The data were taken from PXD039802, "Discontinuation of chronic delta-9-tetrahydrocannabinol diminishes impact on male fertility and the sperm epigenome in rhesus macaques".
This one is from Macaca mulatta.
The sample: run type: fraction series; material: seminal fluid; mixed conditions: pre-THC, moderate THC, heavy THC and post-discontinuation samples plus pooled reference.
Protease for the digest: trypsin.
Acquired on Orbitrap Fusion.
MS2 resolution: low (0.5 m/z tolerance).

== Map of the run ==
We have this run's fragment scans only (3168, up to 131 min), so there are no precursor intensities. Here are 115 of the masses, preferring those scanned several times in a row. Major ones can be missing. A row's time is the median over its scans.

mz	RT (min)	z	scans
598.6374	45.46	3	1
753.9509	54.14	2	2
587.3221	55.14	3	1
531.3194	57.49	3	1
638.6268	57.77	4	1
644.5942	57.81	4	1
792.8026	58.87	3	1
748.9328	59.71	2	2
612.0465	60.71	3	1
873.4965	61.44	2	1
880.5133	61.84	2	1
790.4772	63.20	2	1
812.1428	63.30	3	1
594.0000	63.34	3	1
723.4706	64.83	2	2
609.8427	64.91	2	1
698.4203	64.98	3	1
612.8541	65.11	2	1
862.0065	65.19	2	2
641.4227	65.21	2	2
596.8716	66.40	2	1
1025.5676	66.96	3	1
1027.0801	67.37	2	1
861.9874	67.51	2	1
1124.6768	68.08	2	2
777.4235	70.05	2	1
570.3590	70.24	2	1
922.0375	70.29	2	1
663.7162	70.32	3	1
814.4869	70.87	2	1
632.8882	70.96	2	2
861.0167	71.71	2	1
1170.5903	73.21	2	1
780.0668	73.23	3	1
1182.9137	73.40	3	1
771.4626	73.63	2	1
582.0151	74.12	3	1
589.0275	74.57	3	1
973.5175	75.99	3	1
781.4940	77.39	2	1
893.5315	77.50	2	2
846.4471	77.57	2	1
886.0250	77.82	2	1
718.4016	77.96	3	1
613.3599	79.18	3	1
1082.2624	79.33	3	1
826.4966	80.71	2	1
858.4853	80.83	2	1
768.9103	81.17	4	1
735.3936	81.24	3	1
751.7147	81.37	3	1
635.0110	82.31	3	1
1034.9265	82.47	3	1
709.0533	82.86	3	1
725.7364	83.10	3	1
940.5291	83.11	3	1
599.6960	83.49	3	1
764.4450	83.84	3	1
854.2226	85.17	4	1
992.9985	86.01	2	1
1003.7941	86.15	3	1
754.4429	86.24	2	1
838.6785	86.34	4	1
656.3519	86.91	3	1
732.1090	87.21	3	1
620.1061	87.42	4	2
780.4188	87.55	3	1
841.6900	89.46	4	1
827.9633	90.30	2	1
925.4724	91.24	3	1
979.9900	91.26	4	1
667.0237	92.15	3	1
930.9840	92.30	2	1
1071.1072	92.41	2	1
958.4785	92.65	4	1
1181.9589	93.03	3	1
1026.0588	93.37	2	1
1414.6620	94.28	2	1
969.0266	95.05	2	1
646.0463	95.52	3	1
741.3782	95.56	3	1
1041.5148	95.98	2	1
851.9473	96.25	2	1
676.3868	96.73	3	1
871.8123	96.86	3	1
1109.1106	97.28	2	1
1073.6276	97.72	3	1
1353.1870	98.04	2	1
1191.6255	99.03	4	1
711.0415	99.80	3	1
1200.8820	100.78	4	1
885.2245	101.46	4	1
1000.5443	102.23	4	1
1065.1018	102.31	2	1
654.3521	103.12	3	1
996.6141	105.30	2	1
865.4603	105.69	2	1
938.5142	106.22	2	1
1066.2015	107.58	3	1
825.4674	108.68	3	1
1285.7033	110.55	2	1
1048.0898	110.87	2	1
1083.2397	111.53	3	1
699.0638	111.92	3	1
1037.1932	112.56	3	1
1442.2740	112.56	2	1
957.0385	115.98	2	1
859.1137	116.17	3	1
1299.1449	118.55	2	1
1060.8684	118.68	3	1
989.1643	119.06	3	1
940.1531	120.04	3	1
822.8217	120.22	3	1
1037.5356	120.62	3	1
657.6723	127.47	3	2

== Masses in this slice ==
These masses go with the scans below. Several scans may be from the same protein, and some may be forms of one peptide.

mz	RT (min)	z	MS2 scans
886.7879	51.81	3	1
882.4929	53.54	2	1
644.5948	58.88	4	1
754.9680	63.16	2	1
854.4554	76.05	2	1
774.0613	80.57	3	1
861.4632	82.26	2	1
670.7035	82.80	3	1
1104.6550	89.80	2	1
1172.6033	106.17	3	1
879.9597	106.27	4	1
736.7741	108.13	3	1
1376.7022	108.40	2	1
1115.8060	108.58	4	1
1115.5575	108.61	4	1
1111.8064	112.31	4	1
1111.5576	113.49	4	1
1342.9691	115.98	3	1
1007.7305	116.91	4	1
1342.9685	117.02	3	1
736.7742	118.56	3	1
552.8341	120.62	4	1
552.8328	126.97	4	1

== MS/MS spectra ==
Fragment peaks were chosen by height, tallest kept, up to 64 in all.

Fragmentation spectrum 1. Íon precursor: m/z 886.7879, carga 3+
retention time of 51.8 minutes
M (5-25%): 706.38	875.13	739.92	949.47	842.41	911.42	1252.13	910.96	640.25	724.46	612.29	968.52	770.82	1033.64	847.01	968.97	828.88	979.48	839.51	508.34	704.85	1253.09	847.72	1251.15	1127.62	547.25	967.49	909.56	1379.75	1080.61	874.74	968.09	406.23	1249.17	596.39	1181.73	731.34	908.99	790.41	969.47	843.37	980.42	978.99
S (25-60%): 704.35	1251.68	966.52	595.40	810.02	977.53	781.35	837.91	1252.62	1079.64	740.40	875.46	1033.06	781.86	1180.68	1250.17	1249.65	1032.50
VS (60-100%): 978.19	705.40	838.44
Assignments: y2 508.34 | y3 595.40 | y4 724.46 | y5 838.44 | y6 966.52 | y7 1079.64 | y8 1180.68 | y9 1251.68 | y10 1379.75 | y13²⁺ 908.99 | y14²⁺ 977.53 | b1 406.23 | b4 705.40 | b5 842.41 | b6 979.48 | b7²⁺ 547.25 | b9²⁺ 704.35 | b10²⁺ 739.92 | b11²⁺ 790.41 | b12²⁺ 847.01 | b13²⁺ 910.96 | b14²⁺ 968.09 | b15²⁺ 1032.50 | y6-NH3 949.47 | b11-H2O²⁺ 781.35 | b12-H2O²⁺ 837.91 | y3 13C 596.39 | y5 13C 839.51 | b5 13C 843.37 | y6 13C 967.49 | b6 13C 980.42 | y7 13C 1080.61 | y8 13C 1181.73
Interpretation: [TMTpro]-TPSDHHNWQATLQNESGK[TMTpro]
Probability: 99%

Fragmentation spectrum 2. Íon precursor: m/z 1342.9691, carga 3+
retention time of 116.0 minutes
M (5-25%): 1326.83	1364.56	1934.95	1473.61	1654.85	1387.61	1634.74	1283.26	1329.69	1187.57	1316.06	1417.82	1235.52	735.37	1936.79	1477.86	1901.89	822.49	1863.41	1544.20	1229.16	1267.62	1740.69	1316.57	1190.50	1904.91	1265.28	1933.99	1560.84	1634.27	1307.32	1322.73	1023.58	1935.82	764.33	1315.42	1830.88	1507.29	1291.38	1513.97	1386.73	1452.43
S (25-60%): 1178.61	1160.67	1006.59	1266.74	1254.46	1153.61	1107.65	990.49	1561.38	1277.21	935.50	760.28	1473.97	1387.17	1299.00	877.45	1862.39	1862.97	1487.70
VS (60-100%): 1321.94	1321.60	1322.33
Assignments: y6 760.28 | y10 1254.46 | y16²⁺ 1187.57 | b4 764.33 | b5 877.45 | b6 990.49 | b7 1153.61 | b8 1266.74 | b15²⁺ 1265.28 | b16²⁺ 1329.69 | b17²⁺ 1387.17 | b19²⁺ 1487.70 | b20²⁺ 1560.84 | b21²⁺ 1634.74 | b23²⁺ 1740.69 | b25²⁺ 1862.39 | y17-H2O²⁺ 1235.52 | b8 13C 1267.62
Interpretation: [TMTpro]-SEENILYLLC[Carbamidomethyl]NPWC[Carbamidomethyl]K[TMTpro]EDTVFM[Oxidation]PDEDER
Probability: 99%

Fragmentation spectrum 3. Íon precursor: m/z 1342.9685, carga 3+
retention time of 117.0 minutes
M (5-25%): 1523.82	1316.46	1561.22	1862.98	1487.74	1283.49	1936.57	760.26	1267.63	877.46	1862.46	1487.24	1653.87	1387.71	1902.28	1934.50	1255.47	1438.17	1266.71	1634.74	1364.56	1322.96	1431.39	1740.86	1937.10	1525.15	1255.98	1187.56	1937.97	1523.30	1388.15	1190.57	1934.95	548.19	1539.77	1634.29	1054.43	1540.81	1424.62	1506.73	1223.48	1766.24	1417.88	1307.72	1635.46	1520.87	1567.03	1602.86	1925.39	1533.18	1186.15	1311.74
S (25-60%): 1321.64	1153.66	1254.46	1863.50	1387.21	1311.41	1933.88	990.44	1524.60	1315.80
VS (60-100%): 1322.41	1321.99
The same precursor as scan 2. The peaks in common include scan 2's b17²⁺, b19²⁺, b20²⁺, b21²⁺, b25²⁺, y6, y10 and y16²⁺.
Assignments: y4 548.19 | y6 760.26 | y8 1054.43 | y10 1254.46 | y16²⁺ 1187.56 | b5 877.46 | b6 990.44 | b8 1266.71 | b10 1539.77 | b11 1653.87 | b13 1937.10 | b17²⁺ 1387.21 | b19²⁺ 1487.74 | b20²⁺ 1561.22 | b21²⁺ 1634.74 | b25²⁺ 1862.46 | b7 or y9 1153.66 | y10 13C 1255.47 | b10 13C 1540.81 | b13 13C 1937.97
Interpretation: [TMTpro]-SEENILYLLC[Carbamidomethyl]NPWC[Carbamidomethyl]K[TMTpro]EDTVFM[Oxidation]PDEDER
Probability: 99%

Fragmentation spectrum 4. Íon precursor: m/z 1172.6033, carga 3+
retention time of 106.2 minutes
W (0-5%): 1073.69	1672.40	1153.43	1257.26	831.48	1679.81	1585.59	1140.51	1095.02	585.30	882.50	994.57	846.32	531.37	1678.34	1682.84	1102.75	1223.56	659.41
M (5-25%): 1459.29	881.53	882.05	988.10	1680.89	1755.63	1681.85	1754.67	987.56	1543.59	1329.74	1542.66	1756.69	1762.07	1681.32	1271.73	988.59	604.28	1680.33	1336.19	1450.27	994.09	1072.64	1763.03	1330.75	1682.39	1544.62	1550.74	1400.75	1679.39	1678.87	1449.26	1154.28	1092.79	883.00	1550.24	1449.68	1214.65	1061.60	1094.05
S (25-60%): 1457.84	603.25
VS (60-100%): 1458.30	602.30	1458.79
Assignments: y5 602.30 | y7 846.32 | y12 1542.66 | y14 1754.67 | y15²⁺ 1094.05 | y23²⁺ 1550.24 | b2 531.37 | b3 659.41 | b5 831.48 | b7 1072.64 | b9 1329.74 | b10 1762.07 | b10²⁺ 881.53 | b12²⁺ 987.56 | b15²⁺ 1214.65 | b19²⁺ 1457.84 | y5-NH3 585.30 | y5 13C 603.25 | b7 13C 1073.69 | b9 13C 1330.75 | y12 13C 1543.59 | y14 13C 1755.63 | b10 13C 1763.03
Interpretation: [TMTpro]-IIQTALQQEK[TMTpro]PDFC[Carbamidomethyl]FLEEDPGIC[Carbamidomethyl]R
Probability: 99%

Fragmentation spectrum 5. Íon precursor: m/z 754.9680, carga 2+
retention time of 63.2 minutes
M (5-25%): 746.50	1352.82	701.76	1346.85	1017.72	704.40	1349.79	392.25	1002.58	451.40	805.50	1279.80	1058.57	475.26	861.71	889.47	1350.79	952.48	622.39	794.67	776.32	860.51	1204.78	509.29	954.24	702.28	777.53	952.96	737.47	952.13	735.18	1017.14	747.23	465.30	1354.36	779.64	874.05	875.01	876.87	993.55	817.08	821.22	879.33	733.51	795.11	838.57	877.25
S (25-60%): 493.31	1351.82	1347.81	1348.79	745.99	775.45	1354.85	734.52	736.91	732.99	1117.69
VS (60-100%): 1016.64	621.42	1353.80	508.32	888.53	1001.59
Assignments: y1 451.40 | y2 508.32 | y3 621.42 | y4 734.52 | y5 805.50 | y7 1016.64 | y8 1117.69 | b1 392.25 | b2 493.31 | b4 704.40 | b5 775.45 | b6 888.53 | b7 1001.59 | b8 1058.57 | b2-H2O 475.26 | a2 465.30 | a6 860.51 | precursor-H2O²⁺ 745.99 | y2 13C 509.29 | y3 13C 622.39 | b5 13C 776.32 | b6 13C 889.47 | b7 13C 1002.58
Interpretation: [TMTpro]-STPNAILGK[TMTpro]
Probability: 99%

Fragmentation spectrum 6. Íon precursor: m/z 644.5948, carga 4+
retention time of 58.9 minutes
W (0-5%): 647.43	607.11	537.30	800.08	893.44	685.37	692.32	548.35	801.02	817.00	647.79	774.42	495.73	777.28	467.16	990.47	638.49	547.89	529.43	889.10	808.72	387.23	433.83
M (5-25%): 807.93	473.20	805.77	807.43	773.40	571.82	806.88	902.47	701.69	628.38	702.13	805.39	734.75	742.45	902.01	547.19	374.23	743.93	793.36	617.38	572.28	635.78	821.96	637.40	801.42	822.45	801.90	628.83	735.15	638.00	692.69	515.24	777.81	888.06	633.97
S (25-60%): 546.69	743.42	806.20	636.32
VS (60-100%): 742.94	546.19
Assignments: y4 374.23 | y5 473.20 | y6 636.32 | y7 773.40 | y8²⁺ 467.16 | y9 990.47 | y9²⁺ 495.73 | y10²⁺ 546.19 | b4²⁺ 571.82 | b5²⁺ 628.38 | b7²⁺ 742.94 | b8²⁺ 793.36 | b10²⁺ 902.47 | y6 13C 637.40 | y7 13C 774.42
Interpretation: [TMTpro]-K[TMTpro]EYILNDTGC[Carbamidomethyl]HYVGAAR
Probability: 99%

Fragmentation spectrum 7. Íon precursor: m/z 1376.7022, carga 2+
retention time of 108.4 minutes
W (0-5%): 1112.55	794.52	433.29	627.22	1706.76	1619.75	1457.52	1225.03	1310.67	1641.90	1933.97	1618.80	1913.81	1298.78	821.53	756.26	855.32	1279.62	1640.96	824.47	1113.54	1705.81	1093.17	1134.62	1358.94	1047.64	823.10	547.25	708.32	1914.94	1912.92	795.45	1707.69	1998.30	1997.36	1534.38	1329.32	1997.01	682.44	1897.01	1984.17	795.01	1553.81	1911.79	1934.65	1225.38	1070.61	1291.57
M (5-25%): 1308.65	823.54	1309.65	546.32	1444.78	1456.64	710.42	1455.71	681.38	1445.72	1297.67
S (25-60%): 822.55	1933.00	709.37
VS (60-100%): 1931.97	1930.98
Assignments: y4 627.22 | y5 756.26 | y6 855.32 | y9 1112.55 | y11 1308.65 | y12 1455.71 | y13 1618.80 | y14 1705.81 | y16 1930.98 | b1 433.29 | b2 546.32 | b3 709.37 | b4 822.55 | b6 1047.64 | b7 1134.62 | b8 1297.67 | b9 1444.78 | b11 1640.96 | y16-H2O 1912.92 | y16-NH3 1913.81 | b8-H2O 1279.62 | a3 681.38 | a4 794.52 | b2 13C 547.25 | b3 13C 710.42 | y9 13C 1113.54 | b8 13C 1298.78 | y11 13C 1309.65 | b9 13C 1445.72 | y12 13C 1456.64 | b11 13C 1641.90 | y16-NH3 13C 1914.94 | y16 13C 1931.97
Interpretation: [TMTpro]-QLYIPQSYFPVGTVVEYEC[Carbamidomethyl]R
Probability: 99%

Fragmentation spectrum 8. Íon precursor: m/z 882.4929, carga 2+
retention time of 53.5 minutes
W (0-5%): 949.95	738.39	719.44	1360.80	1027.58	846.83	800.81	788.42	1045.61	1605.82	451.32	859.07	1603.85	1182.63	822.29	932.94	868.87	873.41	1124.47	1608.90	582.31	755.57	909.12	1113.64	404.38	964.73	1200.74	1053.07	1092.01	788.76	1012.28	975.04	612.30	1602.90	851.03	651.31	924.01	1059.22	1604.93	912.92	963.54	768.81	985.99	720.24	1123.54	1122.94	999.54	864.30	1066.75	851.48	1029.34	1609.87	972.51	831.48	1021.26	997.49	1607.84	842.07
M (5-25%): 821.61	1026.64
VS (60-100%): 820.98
Assignments: y1 451.32 | y3 719.44 | y6 1026.64 | y9 1360.80 | b4 738.39 | b7 1045.61 | y3 13C 720.24
Interpretation: [TMTpro]-VC[Carbamidomethyl]SSPPIHMK[TMTpro]
Probability: 90%

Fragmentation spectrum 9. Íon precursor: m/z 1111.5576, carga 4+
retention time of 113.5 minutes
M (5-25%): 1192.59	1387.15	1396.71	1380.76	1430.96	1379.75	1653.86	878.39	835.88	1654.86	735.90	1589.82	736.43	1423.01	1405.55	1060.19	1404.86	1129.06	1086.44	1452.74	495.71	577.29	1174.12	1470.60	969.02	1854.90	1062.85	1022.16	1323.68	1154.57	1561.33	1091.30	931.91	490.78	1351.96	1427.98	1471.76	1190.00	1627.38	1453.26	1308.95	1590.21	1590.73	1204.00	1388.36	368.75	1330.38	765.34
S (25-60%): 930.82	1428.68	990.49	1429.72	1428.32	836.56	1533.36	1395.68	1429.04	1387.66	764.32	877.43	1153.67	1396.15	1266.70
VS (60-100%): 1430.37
Relative to scan 2, this peptide measures about 416.32 Da heavier. Shared peaks include that scan's b4, b5, b6, b7, b8 and b17²⁺. Shifted by that mass, divided by the ion's charge: that scan's y16²⁺ to 1395.68 (y17²⁺ here).
Assignments: y3 736.43 | y3²⁺ 368.75 | y5²⁺ 490.78 | y7 1192.59 | y8 1323.68 | y9 1470.60 | y9²⁺ 735.90 | y11²⁺ 835.88 | y14²⁺ 1174.12 | y15³⁺ 836.56 | y17²⁺ 1395.68 | y17³⁺ 930.82 | y19³⁺ 1022.16 | y20³⁺ 1060.19 | b4 764.32 | b5 877.43 | b6 990.49 | b6²⁺ 495.71 | b7 1153.67 | b7²⁺ 577.29 | b8 1266.70 | b9 1379.75 | b11 1653.86 | b17²⁺ 1387.66 | b18-H2O²⁺ 1428.68 | y18³⁺ or b13²⁺ 969.02 | y18²⁺ or y9-H2O 1452.74 | b4 13C 765.34 | b5 13C 878.39 | b7 13C 1154.57 | b9 13C 1380.76 | y9 13C 1471.76 | b11 13C 1654.86
Interpretation: [TMTpro]-SEENILYLLC[Carbamidomethyl]NPWC[Carbamidomethyl]K[TMTpro]EDTVFMPDEDERK[TMTpro]
Probability: 99%

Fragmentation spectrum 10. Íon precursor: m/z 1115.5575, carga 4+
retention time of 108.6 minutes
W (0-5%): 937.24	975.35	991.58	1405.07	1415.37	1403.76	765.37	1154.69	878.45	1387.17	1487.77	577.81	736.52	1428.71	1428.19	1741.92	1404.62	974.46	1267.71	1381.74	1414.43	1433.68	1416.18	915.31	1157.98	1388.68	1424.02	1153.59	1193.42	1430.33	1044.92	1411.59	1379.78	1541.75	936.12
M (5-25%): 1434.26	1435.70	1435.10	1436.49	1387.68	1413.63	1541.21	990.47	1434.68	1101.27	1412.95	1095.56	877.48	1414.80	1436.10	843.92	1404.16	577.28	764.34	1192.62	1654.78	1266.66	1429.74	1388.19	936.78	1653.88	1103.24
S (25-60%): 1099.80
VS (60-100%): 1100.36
Relative to scan 9, the neutral mass is about 16.00 Da heavier. Recurring here: that scan's b5, b6, b7, b8, b9, b17²⁺, y3 and y7. Shifted by that mass, divided by the ion's charge: scan 9's y11²⁺ to 843.92, y17²⁺ to 1403.76.
Assignments: y3 736.52 | y6 1095.56 | y7 1192.62 | y11²⁺ 843.92 | y17²⁺ 1403.76 | y19²⁺ 1541.21 | b4 764.34 | b5 877.48 | b6 990.47 | b7 1153.59 | b8 1266.66 | b9 1379.78 | b17²⁺ 1387.68 | b18-H2O²⁺ 1428.71 | b5 13C 878.45 | b6 13C 991.58 | y7 13C 1193.42 | b8 13C 1267.71
Interpretation: [TMTpro]-SEENILYLLC[Carbamidomethyl]NPWC[Carbamidomethyl]K[TMTpro]EDTVFM[Oxidation]PDEDERK[TMTpro]
Probability: 90%

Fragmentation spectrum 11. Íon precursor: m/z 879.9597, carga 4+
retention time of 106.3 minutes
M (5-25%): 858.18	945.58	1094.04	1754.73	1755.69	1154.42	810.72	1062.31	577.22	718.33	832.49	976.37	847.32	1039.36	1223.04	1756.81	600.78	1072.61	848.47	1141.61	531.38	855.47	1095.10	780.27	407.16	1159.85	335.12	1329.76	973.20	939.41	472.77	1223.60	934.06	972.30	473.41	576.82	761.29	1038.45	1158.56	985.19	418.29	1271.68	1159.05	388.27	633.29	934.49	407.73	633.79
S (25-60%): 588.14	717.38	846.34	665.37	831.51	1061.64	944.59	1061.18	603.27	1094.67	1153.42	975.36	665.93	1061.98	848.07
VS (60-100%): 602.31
Assignments: y2 335.12 | y5 602.31 | y6 717.38 | y7 846.34 | y8 975.36 | y14 1754.73 | y15²⁺ 1094.04 | y16²⁺ 1158.56 | y17²⁺ 1223.04 | y18³⁺ 858.18 | b1 418.29 | b2 531.38 | b5 831.51 | b6 944.59 | b7 1072.61 | b9 1329.76 | b9²⁺ 665.37 | b13²⁺ 1061.18 | b14²⁺ 1141.61 | b16²⁺ 1271.68 | y5 13C 603.27 | y6 13C 718.33 | b5 13C 832.49 | y7 13C 847.32 | b6 13C 945.58 | y8 13C 976.37 | y14 13C 1755.69
Interpretation: [TMTpro]-IIQTALQQEK[TMTpro]PDFC[Carbamidomethyl]FLEEDPGIC[Carbamidomethyl]R via the M+1 peak
Probability: 98%

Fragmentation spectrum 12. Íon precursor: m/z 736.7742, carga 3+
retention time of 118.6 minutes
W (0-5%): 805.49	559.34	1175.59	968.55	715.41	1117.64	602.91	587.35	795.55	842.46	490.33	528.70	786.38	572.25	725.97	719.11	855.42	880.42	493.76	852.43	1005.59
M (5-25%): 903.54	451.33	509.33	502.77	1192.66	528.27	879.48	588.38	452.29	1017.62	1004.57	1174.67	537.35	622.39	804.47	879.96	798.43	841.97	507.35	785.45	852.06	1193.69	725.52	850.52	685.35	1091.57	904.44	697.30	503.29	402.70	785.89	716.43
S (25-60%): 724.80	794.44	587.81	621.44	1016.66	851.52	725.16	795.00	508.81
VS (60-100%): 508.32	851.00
Relative to scan 5, this peptide measures about 699.38 Da heavier. The peaks in common include that scan's y1, y2, y3, y7 and y8. Moved by the same mass: that scan's b1 to 1091.57 (b8 here), b2 to 1192.66 (b9 here).
Assignments: y1 451.33 | y2 508.32 | y3 621.44 | y7 1016.66 | y7²⁺ 508.81 | y8 1117.64 | y8²⁺ 559.34 | y9²⁺ 602.91 | b5 804.47 | b6 903.54 | b7 1004.57 | b7²⁺ 502.77 | b8 1091.57 | b9 1192.66 | b13²⁺ 794.44 | b14²⁺ 851.00 | b15²⁺ 879.96 | y2-H2O 490.33 | b4-H2O 715.41 | b8-H2O²⁺ 537.35 | b9-H2O 1174.67 | b9-H2O²⁺ 587.81 | b13-H2O²⁺ 785.45 | b14-H2O²⁺ 841.97 | y3 13C 622.39 | b6 13C 904.44 | b7 13C 1005.59 | y7 13C 1017.62 | b9-H2O 13C 1175.59 | b9 13C 1193.69
Interpretation: [TMTpro]-EVTVAVTSTPNAILGK[TMTpro]
Probability: 99%

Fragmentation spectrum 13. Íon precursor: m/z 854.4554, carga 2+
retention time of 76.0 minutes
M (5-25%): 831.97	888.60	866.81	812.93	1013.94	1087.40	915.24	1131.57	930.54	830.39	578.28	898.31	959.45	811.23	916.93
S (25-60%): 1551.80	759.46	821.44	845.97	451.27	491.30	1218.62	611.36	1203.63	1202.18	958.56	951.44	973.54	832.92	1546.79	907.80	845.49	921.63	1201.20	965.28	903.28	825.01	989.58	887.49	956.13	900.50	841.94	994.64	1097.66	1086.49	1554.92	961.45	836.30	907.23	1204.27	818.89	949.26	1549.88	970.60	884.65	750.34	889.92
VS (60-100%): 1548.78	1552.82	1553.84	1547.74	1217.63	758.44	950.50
Assignments: y1 451.27 | y2 611.36 | y3 758.44 | y4 887.49 | y5 958.56 | y8 1217.63 | b1 491.30 | b2 578.28 | b4 750.34 | b5 821.44 | b6 950.50 | b7 1097.66 | precursor-H2O²⁺ 845.49 | b6 13C 951.44 | y5 13C 959.45 | y8 13C 1218.62
Interpretation: [TMTpro]-WSTAAEFC[Carbamidomethyl]K[TMTpro]
Probability: 99%

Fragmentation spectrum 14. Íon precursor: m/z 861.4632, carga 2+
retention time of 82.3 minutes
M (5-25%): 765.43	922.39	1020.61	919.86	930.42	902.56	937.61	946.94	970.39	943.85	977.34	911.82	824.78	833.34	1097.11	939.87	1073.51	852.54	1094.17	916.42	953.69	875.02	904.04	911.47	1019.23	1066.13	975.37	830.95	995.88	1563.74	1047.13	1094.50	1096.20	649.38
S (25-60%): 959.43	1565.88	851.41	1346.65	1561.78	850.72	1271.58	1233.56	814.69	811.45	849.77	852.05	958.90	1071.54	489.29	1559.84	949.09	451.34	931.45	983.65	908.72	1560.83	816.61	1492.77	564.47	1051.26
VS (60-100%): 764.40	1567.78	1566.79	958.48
Assignments: y1 451.34 | y2 564.47 | y4 811.45 | y5 958.48 | y6 1073.51 | y7 1233.56 | y8 1346.65 | b2 489.29 | b3 649.38 | b4 764.40 | b5 911.47 | b6 1071.54 | b8 1271.58 | b4 13C 765.43
Interpretation: [TMTpro]-ALC[Carbamidomethyl]DFC[Carbamidomethyl]SLK[TMTpro]
Probability: 99%

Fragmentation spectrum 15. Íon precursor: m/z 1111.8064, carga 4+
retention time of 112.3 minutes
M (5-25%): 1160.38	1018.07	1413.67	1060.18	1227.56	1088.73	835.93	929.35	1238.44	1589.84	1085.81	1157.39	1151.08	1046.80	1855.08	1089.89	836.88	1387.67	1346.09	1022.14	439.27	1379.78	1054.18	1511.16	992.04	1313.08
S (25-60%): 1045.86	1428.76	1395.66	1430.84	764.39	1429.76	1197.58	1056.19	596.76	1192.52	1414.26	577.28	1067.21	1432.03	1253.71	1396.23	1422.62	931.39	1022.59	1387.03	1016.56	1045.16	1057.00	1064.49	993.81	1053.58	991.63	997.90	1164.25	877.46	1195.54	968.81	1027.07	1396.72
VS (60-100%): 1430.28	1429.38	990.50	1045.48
Assignments: y7 1192.52 | y7²⁺ 596.76 | y11²⁺ 835.93 | y17²⁺ 1395.66 | y19³⁺ 1022.14 | y20³⁺ 1060.18 | y24³⁺ 1227.56 | b4 764.39 | b5 877.46 | b5²⁺ 439.27 | b6 990.50 | b9 1379.78 | b18-H2O²⁺ 1428.76 | y18³⁺ or b13²⁺ 968.81 | b6 13C 991.63
Interpretation: [TMTpro]-SEENILYLLC[Carbamidomethyl]NPWC[Carbamidomethyl]K[TMTpro]EDTVFMPDEDERK[TMTpro] via the M+1 peak
Probability: 55%
Close rivals: [TMTpro]-SEENILYLLC[Carbamidomethyl]N[Deamidated]PWC[Carbamidomethyl]K[TMTpro]EDTVFMPDEDERK[TMTpro] 30%
A deamidated peptide is hard to tell from a heavier isotope of the unmodified one.

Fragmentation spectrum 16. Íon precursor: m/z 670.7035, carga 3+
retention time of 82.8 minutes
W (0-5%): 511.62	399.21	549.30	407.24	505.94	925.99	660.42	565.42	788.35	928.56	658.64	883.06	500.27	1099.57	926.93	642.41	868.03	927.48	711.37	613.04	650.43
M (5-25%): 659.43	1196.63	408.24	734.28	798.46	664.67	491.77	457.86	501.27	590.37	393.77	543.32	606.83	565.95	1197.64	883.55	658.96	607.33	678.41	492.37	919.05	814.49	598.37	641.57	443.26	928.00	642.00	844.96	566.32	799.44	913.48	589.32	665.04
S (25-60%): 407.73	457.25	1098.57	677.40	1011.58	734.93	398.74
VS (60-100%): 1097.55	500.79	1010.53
Assignments: y4 598.37 | y5 711.37 | y6 798.46 | y8 1010.53 | y9 1097.55 | y10 1196.63 | b3 590.37 | b4 677.40 | b5 814.49 | b5²⁺ 407.73 | b7²⁺ 500.79 | b9²⁺ 606.83 | b10²⁺ 650.43 | b12²⁺ 788.35 | b13²⁺ 844.96 | b4-H2O 659.43 | b7-H2O²⁺ 491.77 | y7²⁺ or b6²⁺ 457.25 | precursor-H2O³⁺ 664.67 | b4-H2O 13C 660.42 | b4 13C 678.41 | y6 13C 799.44 | y8 13C 1011.58 | y9 13C 1098.57 | y10 13C 1197.64
Interpretation: [TMTpro]-ATISHVSPDSLYLFR
Probability: 99%

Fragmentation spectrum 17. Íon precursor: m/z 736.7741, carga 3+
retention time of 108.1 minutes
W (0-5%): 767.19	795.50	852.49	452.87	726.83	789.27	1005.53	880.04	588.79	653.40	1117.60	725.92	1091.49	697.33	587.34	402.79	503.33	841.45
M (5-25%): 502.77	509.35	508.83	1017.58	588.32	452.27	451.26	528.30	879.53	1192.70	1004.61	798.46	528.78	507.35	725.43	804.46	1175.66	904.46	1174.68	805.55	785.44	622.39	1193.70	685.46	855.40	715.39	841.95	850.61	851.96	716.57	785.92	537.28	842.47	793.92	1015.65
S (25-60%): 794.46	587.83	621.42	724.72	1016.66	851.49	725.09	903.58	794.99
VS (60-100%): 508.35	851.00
Same precursor as scan 12, but 10 min earlier. Recurring here: scan 12's b13²⁺, b14²⁺, y1, y2, y3, y7, y7²⁺ and y8.
Assignments: y1 451.26 | y2 508.35 | y3 621.42 | y7 1016.66 | y7²⁺ 508.83 | y8 1117.60 | y10²⁺ 653.40 | b5 804.46 | b6 903.58 | b6²⁺ 452.27 | b7 1004.61 | b7²⁺ 502.77 | b9 1192.70 | b13²⁺ 794.46 | b14²⁺ 851.00 | b9-H2O 1174.68 | b9-H2O²⁺ 587.83 | b13-H2O²⁺ 785.44 | y3 13C 622.39 | b6 13C 904.46 | b7 13C 1005.53 | y7 13C 1017.58 | b9 13C 1193.70
Interpretation: [TMTpro]-EVTVAVTSTPNAILGK[TMTpro]
Probability: 99%

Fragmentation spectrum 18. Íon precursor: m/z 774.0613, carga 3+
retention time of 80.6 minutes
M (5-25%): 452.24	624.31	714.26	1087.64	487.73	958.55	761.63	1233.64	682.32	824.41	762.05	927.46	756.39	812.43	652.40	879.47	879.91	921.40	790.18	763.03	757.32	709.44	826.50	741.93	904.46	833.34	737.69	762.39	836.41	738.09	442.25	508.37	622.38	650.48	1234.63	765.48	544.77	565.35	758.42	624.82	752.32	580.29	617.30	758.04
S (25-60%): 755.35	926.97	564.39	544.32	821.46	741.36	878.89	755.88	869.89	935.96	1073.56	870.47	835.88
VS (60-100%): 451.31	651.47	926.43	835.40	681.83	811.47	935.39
Against scan 14, this peptide measures about 598.25 Da heavier. The peaks in common include that scan's y1, y2, y4, y5, y6 and y7. Shifted by that mass: scan 14's b2 to 1087.64 (b7 here).
Assignments: y1 451.31 | y2 564.39 | y3 651.47 | y4 811.47 | y5 958.55 | y6 1073.56 | y7 1233.64 | y7²⁺ 617.30 | y9²⁺ 709.44 | b1 442.25 | b6²⁺ 487.73 | b7 1087.64 | b7²⁺ 544.32 | b9²⁺ 681.83 | b10²⁺ 755.35 | b11²⁺ 835.40 | b12²⁺ 878.89 | b13²⁺ 935.39 | b11-H2O²⁺ 826.50 | b12-H2O²⁺ 869.89 | b13-H2O²⁺ 926.43 | b8²⁺ or b3-H2O 624.31 | y2 13C 565.35 | y3 13C 652.40 | y4 13C 812.43 | y7 13C 1234.63
Interpretation: [TMTpro]-HLSTC[Carbamidomethyl]ALC[Carbamidomethyl]DFC[Carbamidomethyl]SLK[TMTpro]
Probability: 99%

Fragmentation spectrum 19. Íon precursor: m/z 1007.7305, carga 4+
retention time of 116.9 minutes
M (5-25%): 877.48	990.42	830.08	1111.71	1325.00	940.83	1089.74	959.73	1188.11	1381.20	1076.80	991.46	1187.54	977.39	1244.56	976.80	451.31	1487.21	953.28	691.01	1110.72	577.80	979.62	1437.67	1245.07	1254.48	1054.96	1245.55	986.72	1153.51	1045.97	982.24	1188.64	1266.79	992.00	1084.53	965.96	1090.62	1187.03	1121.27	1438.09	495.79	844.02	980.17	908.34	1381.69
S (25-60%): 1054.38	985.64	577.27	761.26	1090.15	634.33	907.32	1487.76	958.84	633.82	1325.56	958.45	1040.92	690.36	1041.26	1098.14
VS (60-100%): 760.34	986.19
Assignments: y6 760.34 | y7 907.32 | y8 1054.38 | y10 1254.48 | y13²⁺ 965.96 | y14²⁺ 1045.97 | y16²⁺ 1187.54 | y17²⁺ 1244.56 | y18²⁺ 1325.00 | y19²⁺ 1381.20 | b5 877.48 | b8 1266.79 | b19²⁺ 1487.21 | y9²⁺ or b7²⁺ 577.27 | y9 or b7 1153.51 | y20²⁺ or b18²⁺ 1437.67 | y6 13C 761.26 | y7 13C 908.34
Interpretation: [TMTpro]-SEENILYLLC[Carbamidomethyl]NPWC[Carbamidomethyl]K[TMTpro]EDTVFM[Oxidation]PDEDER via the M+1 peak
Probability: 90%
Close rivals: [TMTpro]-SEENILYLLC[Carbamidomethyl]N[Deamidated]PWC[Carbamidomethyl]K[TMTpro]EDTVFM[Oxidation]PDEDER 10%
A deamidated peptide is hard to tell from a heavier isotope of the unmodified one.

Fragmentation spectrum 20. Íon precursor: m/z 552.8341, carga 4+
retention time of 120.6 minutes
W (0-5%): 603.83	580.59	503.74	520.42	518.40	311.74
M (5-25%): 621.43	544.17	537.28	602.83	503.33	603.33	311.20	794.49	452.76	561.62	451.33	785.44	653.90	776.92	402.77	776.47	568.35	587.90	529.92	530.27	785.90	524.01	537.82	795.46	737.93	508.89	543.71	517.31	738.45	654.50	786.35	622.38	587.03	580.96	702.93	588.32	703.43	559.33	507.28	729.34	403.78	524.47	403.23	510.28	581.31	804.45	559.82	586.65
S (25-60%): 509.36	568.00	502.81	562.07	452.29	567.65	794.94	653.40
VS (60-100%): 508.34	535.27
The same neutral mass as scan 12, in a different charge state, but 2 min later. The peaks in common include that scan's b5, b7²⁺, b13²⁺, y1, y2, y3, y8²⁺ and y9²⁺.
Assignments: y1 451.33 | y2 508.34 | y3 621.43 | y8²⁺ 559.33 | y9²⁺ 602.83 | y10²⁺ 653.40 | b5 804.45 | b7²⁺ 502.81 | b12²⁺ 737.93 | b13²⁺ 794.49 | y3 13C 622.38
Interpretation: [TMTpro]-EVTVAVTSTPNAILGK[TMTpro]
Probability: 99%

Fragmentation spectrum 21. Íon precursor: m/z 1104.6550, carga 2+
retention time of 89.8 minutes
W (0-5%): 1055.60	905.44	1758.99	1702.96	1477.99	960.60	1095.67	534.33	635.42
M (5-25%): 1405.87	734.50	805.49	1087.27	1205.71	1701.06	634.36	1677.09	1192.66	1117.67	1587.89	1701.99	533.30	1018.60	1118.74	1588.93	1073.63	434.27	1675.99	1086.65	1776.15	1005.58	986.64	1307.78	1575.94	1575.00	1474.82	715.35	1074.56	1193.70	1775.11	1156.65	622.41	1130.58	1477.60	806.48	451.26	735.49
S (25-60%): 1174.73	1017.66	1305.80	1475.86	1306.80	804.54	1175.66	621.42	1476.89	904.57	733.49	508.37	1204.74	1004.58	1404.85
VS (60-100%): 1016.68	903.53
Same neutral mass as scan 17, in a different charge state, but 18 min earlier. The peaks in common include that scan's b6, b7, b9, y1, y2, y3, y7 and y8.
Assignments: y1 451.26 | y2 508.37 | y3 621.42 | y4 734.50 | y7 1016.68 | y8 1117.67 | y9 1204.74 | y10 1305.80 | y11 1404.85 | y12 1475.86 | y13 1575.00 | y14 1675.99 | y15 1775.11 | b1 434.27 | b2 533.30 | b3 634.36 | b4 733.49 | b5 804.54 | b6 903.53 | b7 1004.58 | b9 1192.66 | b12 1474.82 | b13 1587.89 | b14 1701.06 | b4-H2O 715.35 | b7-H2O 986.64 | b8-H2O 1073.63 | b9-H2O 1174.73 | precursor-H2O²⁺ 1095.67 | b2 13C 534.33 | y3 13C 622.41 | b3 13C 635.42 | y4 13C 735.49 | b6 13C 904.57 | b7 13C 1005.58 | y7 13C 1017.66 | b8-H2O 13C 1074.56 | b9-H2O 13C 1175.66 | b9 13C 1193.70 | y9 13C 1205.71 | y10 13C 1306.80 | y11 13C 1405.87 | y12 13C 1476.89 | y13 13C 1575.94 | b13 13C 1588.93 | y14 13C 1677.09 | b14 13C 1701.99
Interpretation: [TMTpro]-EVTVAVTSTPNAILGK[TMTpro]
Probability: 99%

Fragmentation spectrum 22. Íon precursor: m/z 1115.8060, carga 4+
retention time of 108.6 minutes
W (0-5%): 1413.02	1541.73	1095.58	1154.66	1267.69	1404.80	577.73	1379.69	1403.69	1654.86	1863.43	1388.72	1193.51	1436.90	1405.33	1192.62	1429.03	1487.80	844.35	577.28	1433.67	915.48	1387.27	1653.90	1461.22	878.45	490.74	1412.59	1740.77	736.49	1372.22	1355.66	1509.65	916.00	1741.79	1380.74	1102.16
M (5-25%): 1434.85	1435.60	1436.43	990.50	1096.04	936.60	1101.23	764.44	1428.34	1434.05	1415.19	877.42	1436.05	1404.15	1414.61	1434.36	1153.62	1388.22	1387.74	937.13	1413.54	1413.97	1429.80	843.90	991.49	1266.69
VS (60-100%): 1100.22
Against scan 10, the neutral mass is about 0.99 Da heavier. The peaks in common include scan 10's b8, b9, b17²⁺, y3, y6, y7, y11²⁺ and y17²⁺.
Assignments: y3 736.49 | y5²⁺ 490.74 | y6 1095.58 | y7 1192.62 | y11²⁺ 843.90 | y17²⁺ 1403.69 | y17³⁺ 936.60 | y18²⁺ 1461.22 | b4 764.44 | b5 877.42 | b6 990.50 | b7 1153.62 | b8 1266.69 | b9 1379.69 | b11 1654.86 | b17²⁺ 1387.74 | b19²⁺ 1487.80 | b23²⁺ 1740.77 | b5 13C 878.45 | b6 13C 991.49 | b7 13C 1154.66 | b8 13C 1267.69 | b9 13C 1380.74
Interpretation: [TMTpro]-SEENILYLLC[Carbamidomethyl]N[Deamidated]PWC[Carbamidomethyl]K[TMTpro]EDTVFM[Oxidation]PDEDERK[TMTpro]
Probability: 65%
Close rivals: [TMTpro]-SEENILYLLC[Carbamidomethyl]NPWC[Carbamidomethyl]K[TMTpro]EDTVFM[Oxidation]PDEDERK[TMTpro] via the M+1 peak 20%; something else 15%
A deamidated peptide is hard to tell from a heavier isotope of the unmodified one.

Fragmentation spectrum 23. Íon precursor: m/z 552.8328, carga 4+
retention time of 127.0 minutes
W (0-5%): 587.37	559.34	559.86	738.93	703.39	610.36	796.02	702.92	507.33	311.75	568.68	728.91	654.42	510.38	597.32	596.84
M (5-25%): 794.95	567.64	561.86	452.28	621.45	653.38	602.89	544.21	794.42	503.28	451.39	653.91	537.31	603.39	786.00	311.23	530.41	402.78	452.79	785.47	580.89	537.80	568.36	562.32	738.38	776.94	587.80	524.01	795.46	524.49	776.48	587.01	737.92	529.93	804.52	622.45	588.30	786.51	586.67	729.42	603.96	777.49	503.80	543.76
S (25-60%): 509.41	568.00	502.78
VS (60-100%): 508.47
The same neutral mass as scan 12, at another charge, but 8 min later. Recurring here: that scan's b5, b13²⁺, y1, y2, y3 and y9²⁺.
Assignments: y1 451.39 | y2 508.47 | y3 621.45 | y9²⁺ 602.89 | y10²⁺ 653.38 | b5 804.52 | b12²⁺ 737.92 | b13²⁺ 794.42 | y2 13C 509.41 | y3 13C 622.45
Interpretation: [TMTpro]-EVTVAVTSTPNAILGK[TMTpro]
Probability: 99%

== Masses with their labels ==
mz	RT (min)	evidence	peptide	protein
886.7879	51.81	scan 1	[TMTpro]-TPSDHHNWQATLQNESGK[TMTpro]	TGM4
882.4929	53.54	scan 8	[TMTpro]-VC[Carbamidomethyl]SSPPIHMK[TMTpro]	PTPRG
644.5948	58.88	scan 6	[TMTpro]-K[TMTpro]EYILNDTGC[Carbamidomethyl]HYVGAAR	TGM4
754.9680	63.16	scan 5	[TMTpro]-STPNAILGK[TMTpro]	TGM4
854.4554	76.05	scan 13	[TMTpro]-WSTAAEFC[Carbamidomethyl]K[TMTpro]	CD55
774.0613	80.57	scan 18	[TMTpro]-HLSTC[Carbamidomethyl]ALC[Carbamidomethyl]DFC[Carbamidomethyl]SLK[TMTpro]	Acrosin-binding protein (A0A8J8Y1G7)
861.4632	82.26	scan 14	[TMTpro]-ALC[Carbamidomethyl]DFC[Carbamidomethyl]SLK[TMTpro]	Acrosin-binding protein (A0A8J8Y1G7)
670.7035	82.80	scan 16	[TMTpro]-ATISHVSPDSLYLFR	PTPRG
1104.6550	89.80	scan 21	[TMTpro]-EVTVAVTSTPNAILGK[TMTpro]	TGM4
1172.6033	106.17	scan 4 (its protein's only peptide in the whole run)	[TMTpro]-IIQTALQQEK[TMTpro]PDFC[Carbamidomethyl]FLEEDPGIC[Carbamidomethyl]R	TFPI (rests on one peptide)
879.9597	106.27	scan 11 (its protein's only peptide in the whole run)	[TMTpro]-IIQTALQQEK[TMTpro]PDFC[Carbamidomethyl]FLEEDPGIC[Carbamidomethyl]R via the M+1 peak	TFPI (rests on one peptide)
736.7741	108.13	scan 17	[TMTpro]-EVTVAVTSTPNAILGK[TMTpro]	TGM4
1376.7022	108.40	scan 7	[TMTpro]-QLYIPQSYFPVGTVVEYEC[Carbamidomethyl]R	CD55
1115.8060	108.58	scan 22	[TMTpro]-SEENILYLLC[Carbamidomethyl]N[Deamidated]PWC[Carbamidomethyl]K[TMTpro]EDTVFM[Oxidation]PDEDERK[TMTpro] (uncertain)	TGM4, if the peptide is right
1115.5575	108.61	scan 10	[TMTpro]-SEENILYLLC[Carbamidomethyl]NPWC[Carbamidomethyl]K[TMTpro]EDTVFM[Oxidation]PDEDERK[TMTpro]	TGM4
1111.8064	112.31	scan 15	[TMTpro]-SEENILYLLC[Carbamidomethyl]NPWC[Carbamidomethyl]K[TMTpro]EDTVFMPDEDERK[TMTpro] via the M+1 peak (uncertain)	TGM4
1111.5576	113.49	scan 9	[TMTpro]-SEENILYLLC[Carbamidomethyl]NPWC[Carbamidomethyl]K[TMTpro]EDTVFMPDEDERK[TMTpro]	TGM4
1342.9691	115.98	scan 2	[TMTpro]-SEENILYLLC[Carbamidomethyl]NPWC[Carbamidomethyl]K[TMTpro]EDTVFM[Oxidation]PDEDER	TGM4
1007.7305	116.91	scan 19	[TMTpro]-SEENILYLLC[Carbamidomethyl]NPWC[Carbamidomethyl]K[TMTpro]EDTVFM[Oxidation]PDEDER via the M+1 peak	TGM4
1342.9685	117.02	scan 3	[TMTpro]-SEENILYLLC[Carbamidomethyl]NPWC[Carbamidomethyl]K[TMTpro]EDTVFM[Oxidation]PDEDER	TGM4
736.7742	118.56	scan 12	[TMTpro]-EVTVAVTSTPNAILGK[TMTpro]	TGM4
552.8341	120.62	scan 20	[TMTpro]-EVTVAVTSTPNAILGK[TMTpro]	TGM4
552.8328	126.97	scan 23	[TMTpro]-EVTVAVTSTPNAILGK[TMTpro]	TGM4

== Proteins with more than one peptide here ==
- Scans 1, 2, 3, 5, 6, 9, 10, 12, 15, 17, 19, 20, 21 and 23: 6 peptides of Protein-glutamine gamma-glutamyltransferase 4 (TGM4, A0A5F8AHV0). These scans cover residues 82-115 and 129-172 of its 684 residues. Scan 22 may belong here too.
- Scans 7 and 13: 2 peptides of Complement decay-accelerating factor (CD55, A0A1D5QPW5). These scans cover residues 106-125 and 146-154 of its 566 residues.
- Scans 8 and 16: 2 peptides of Receptor-type tyrosine-protein phosphatase gamma (PTPRG, F7EHH7). These scans cover residues 345-354 and 408-422 of its 1445 residues.
- Scans 14 and 18: 2 peptides of Acrosin-binding protein (EGK_03281, A0A8J8Y1G7). These scans cover residues 368-381 of its 543 residues.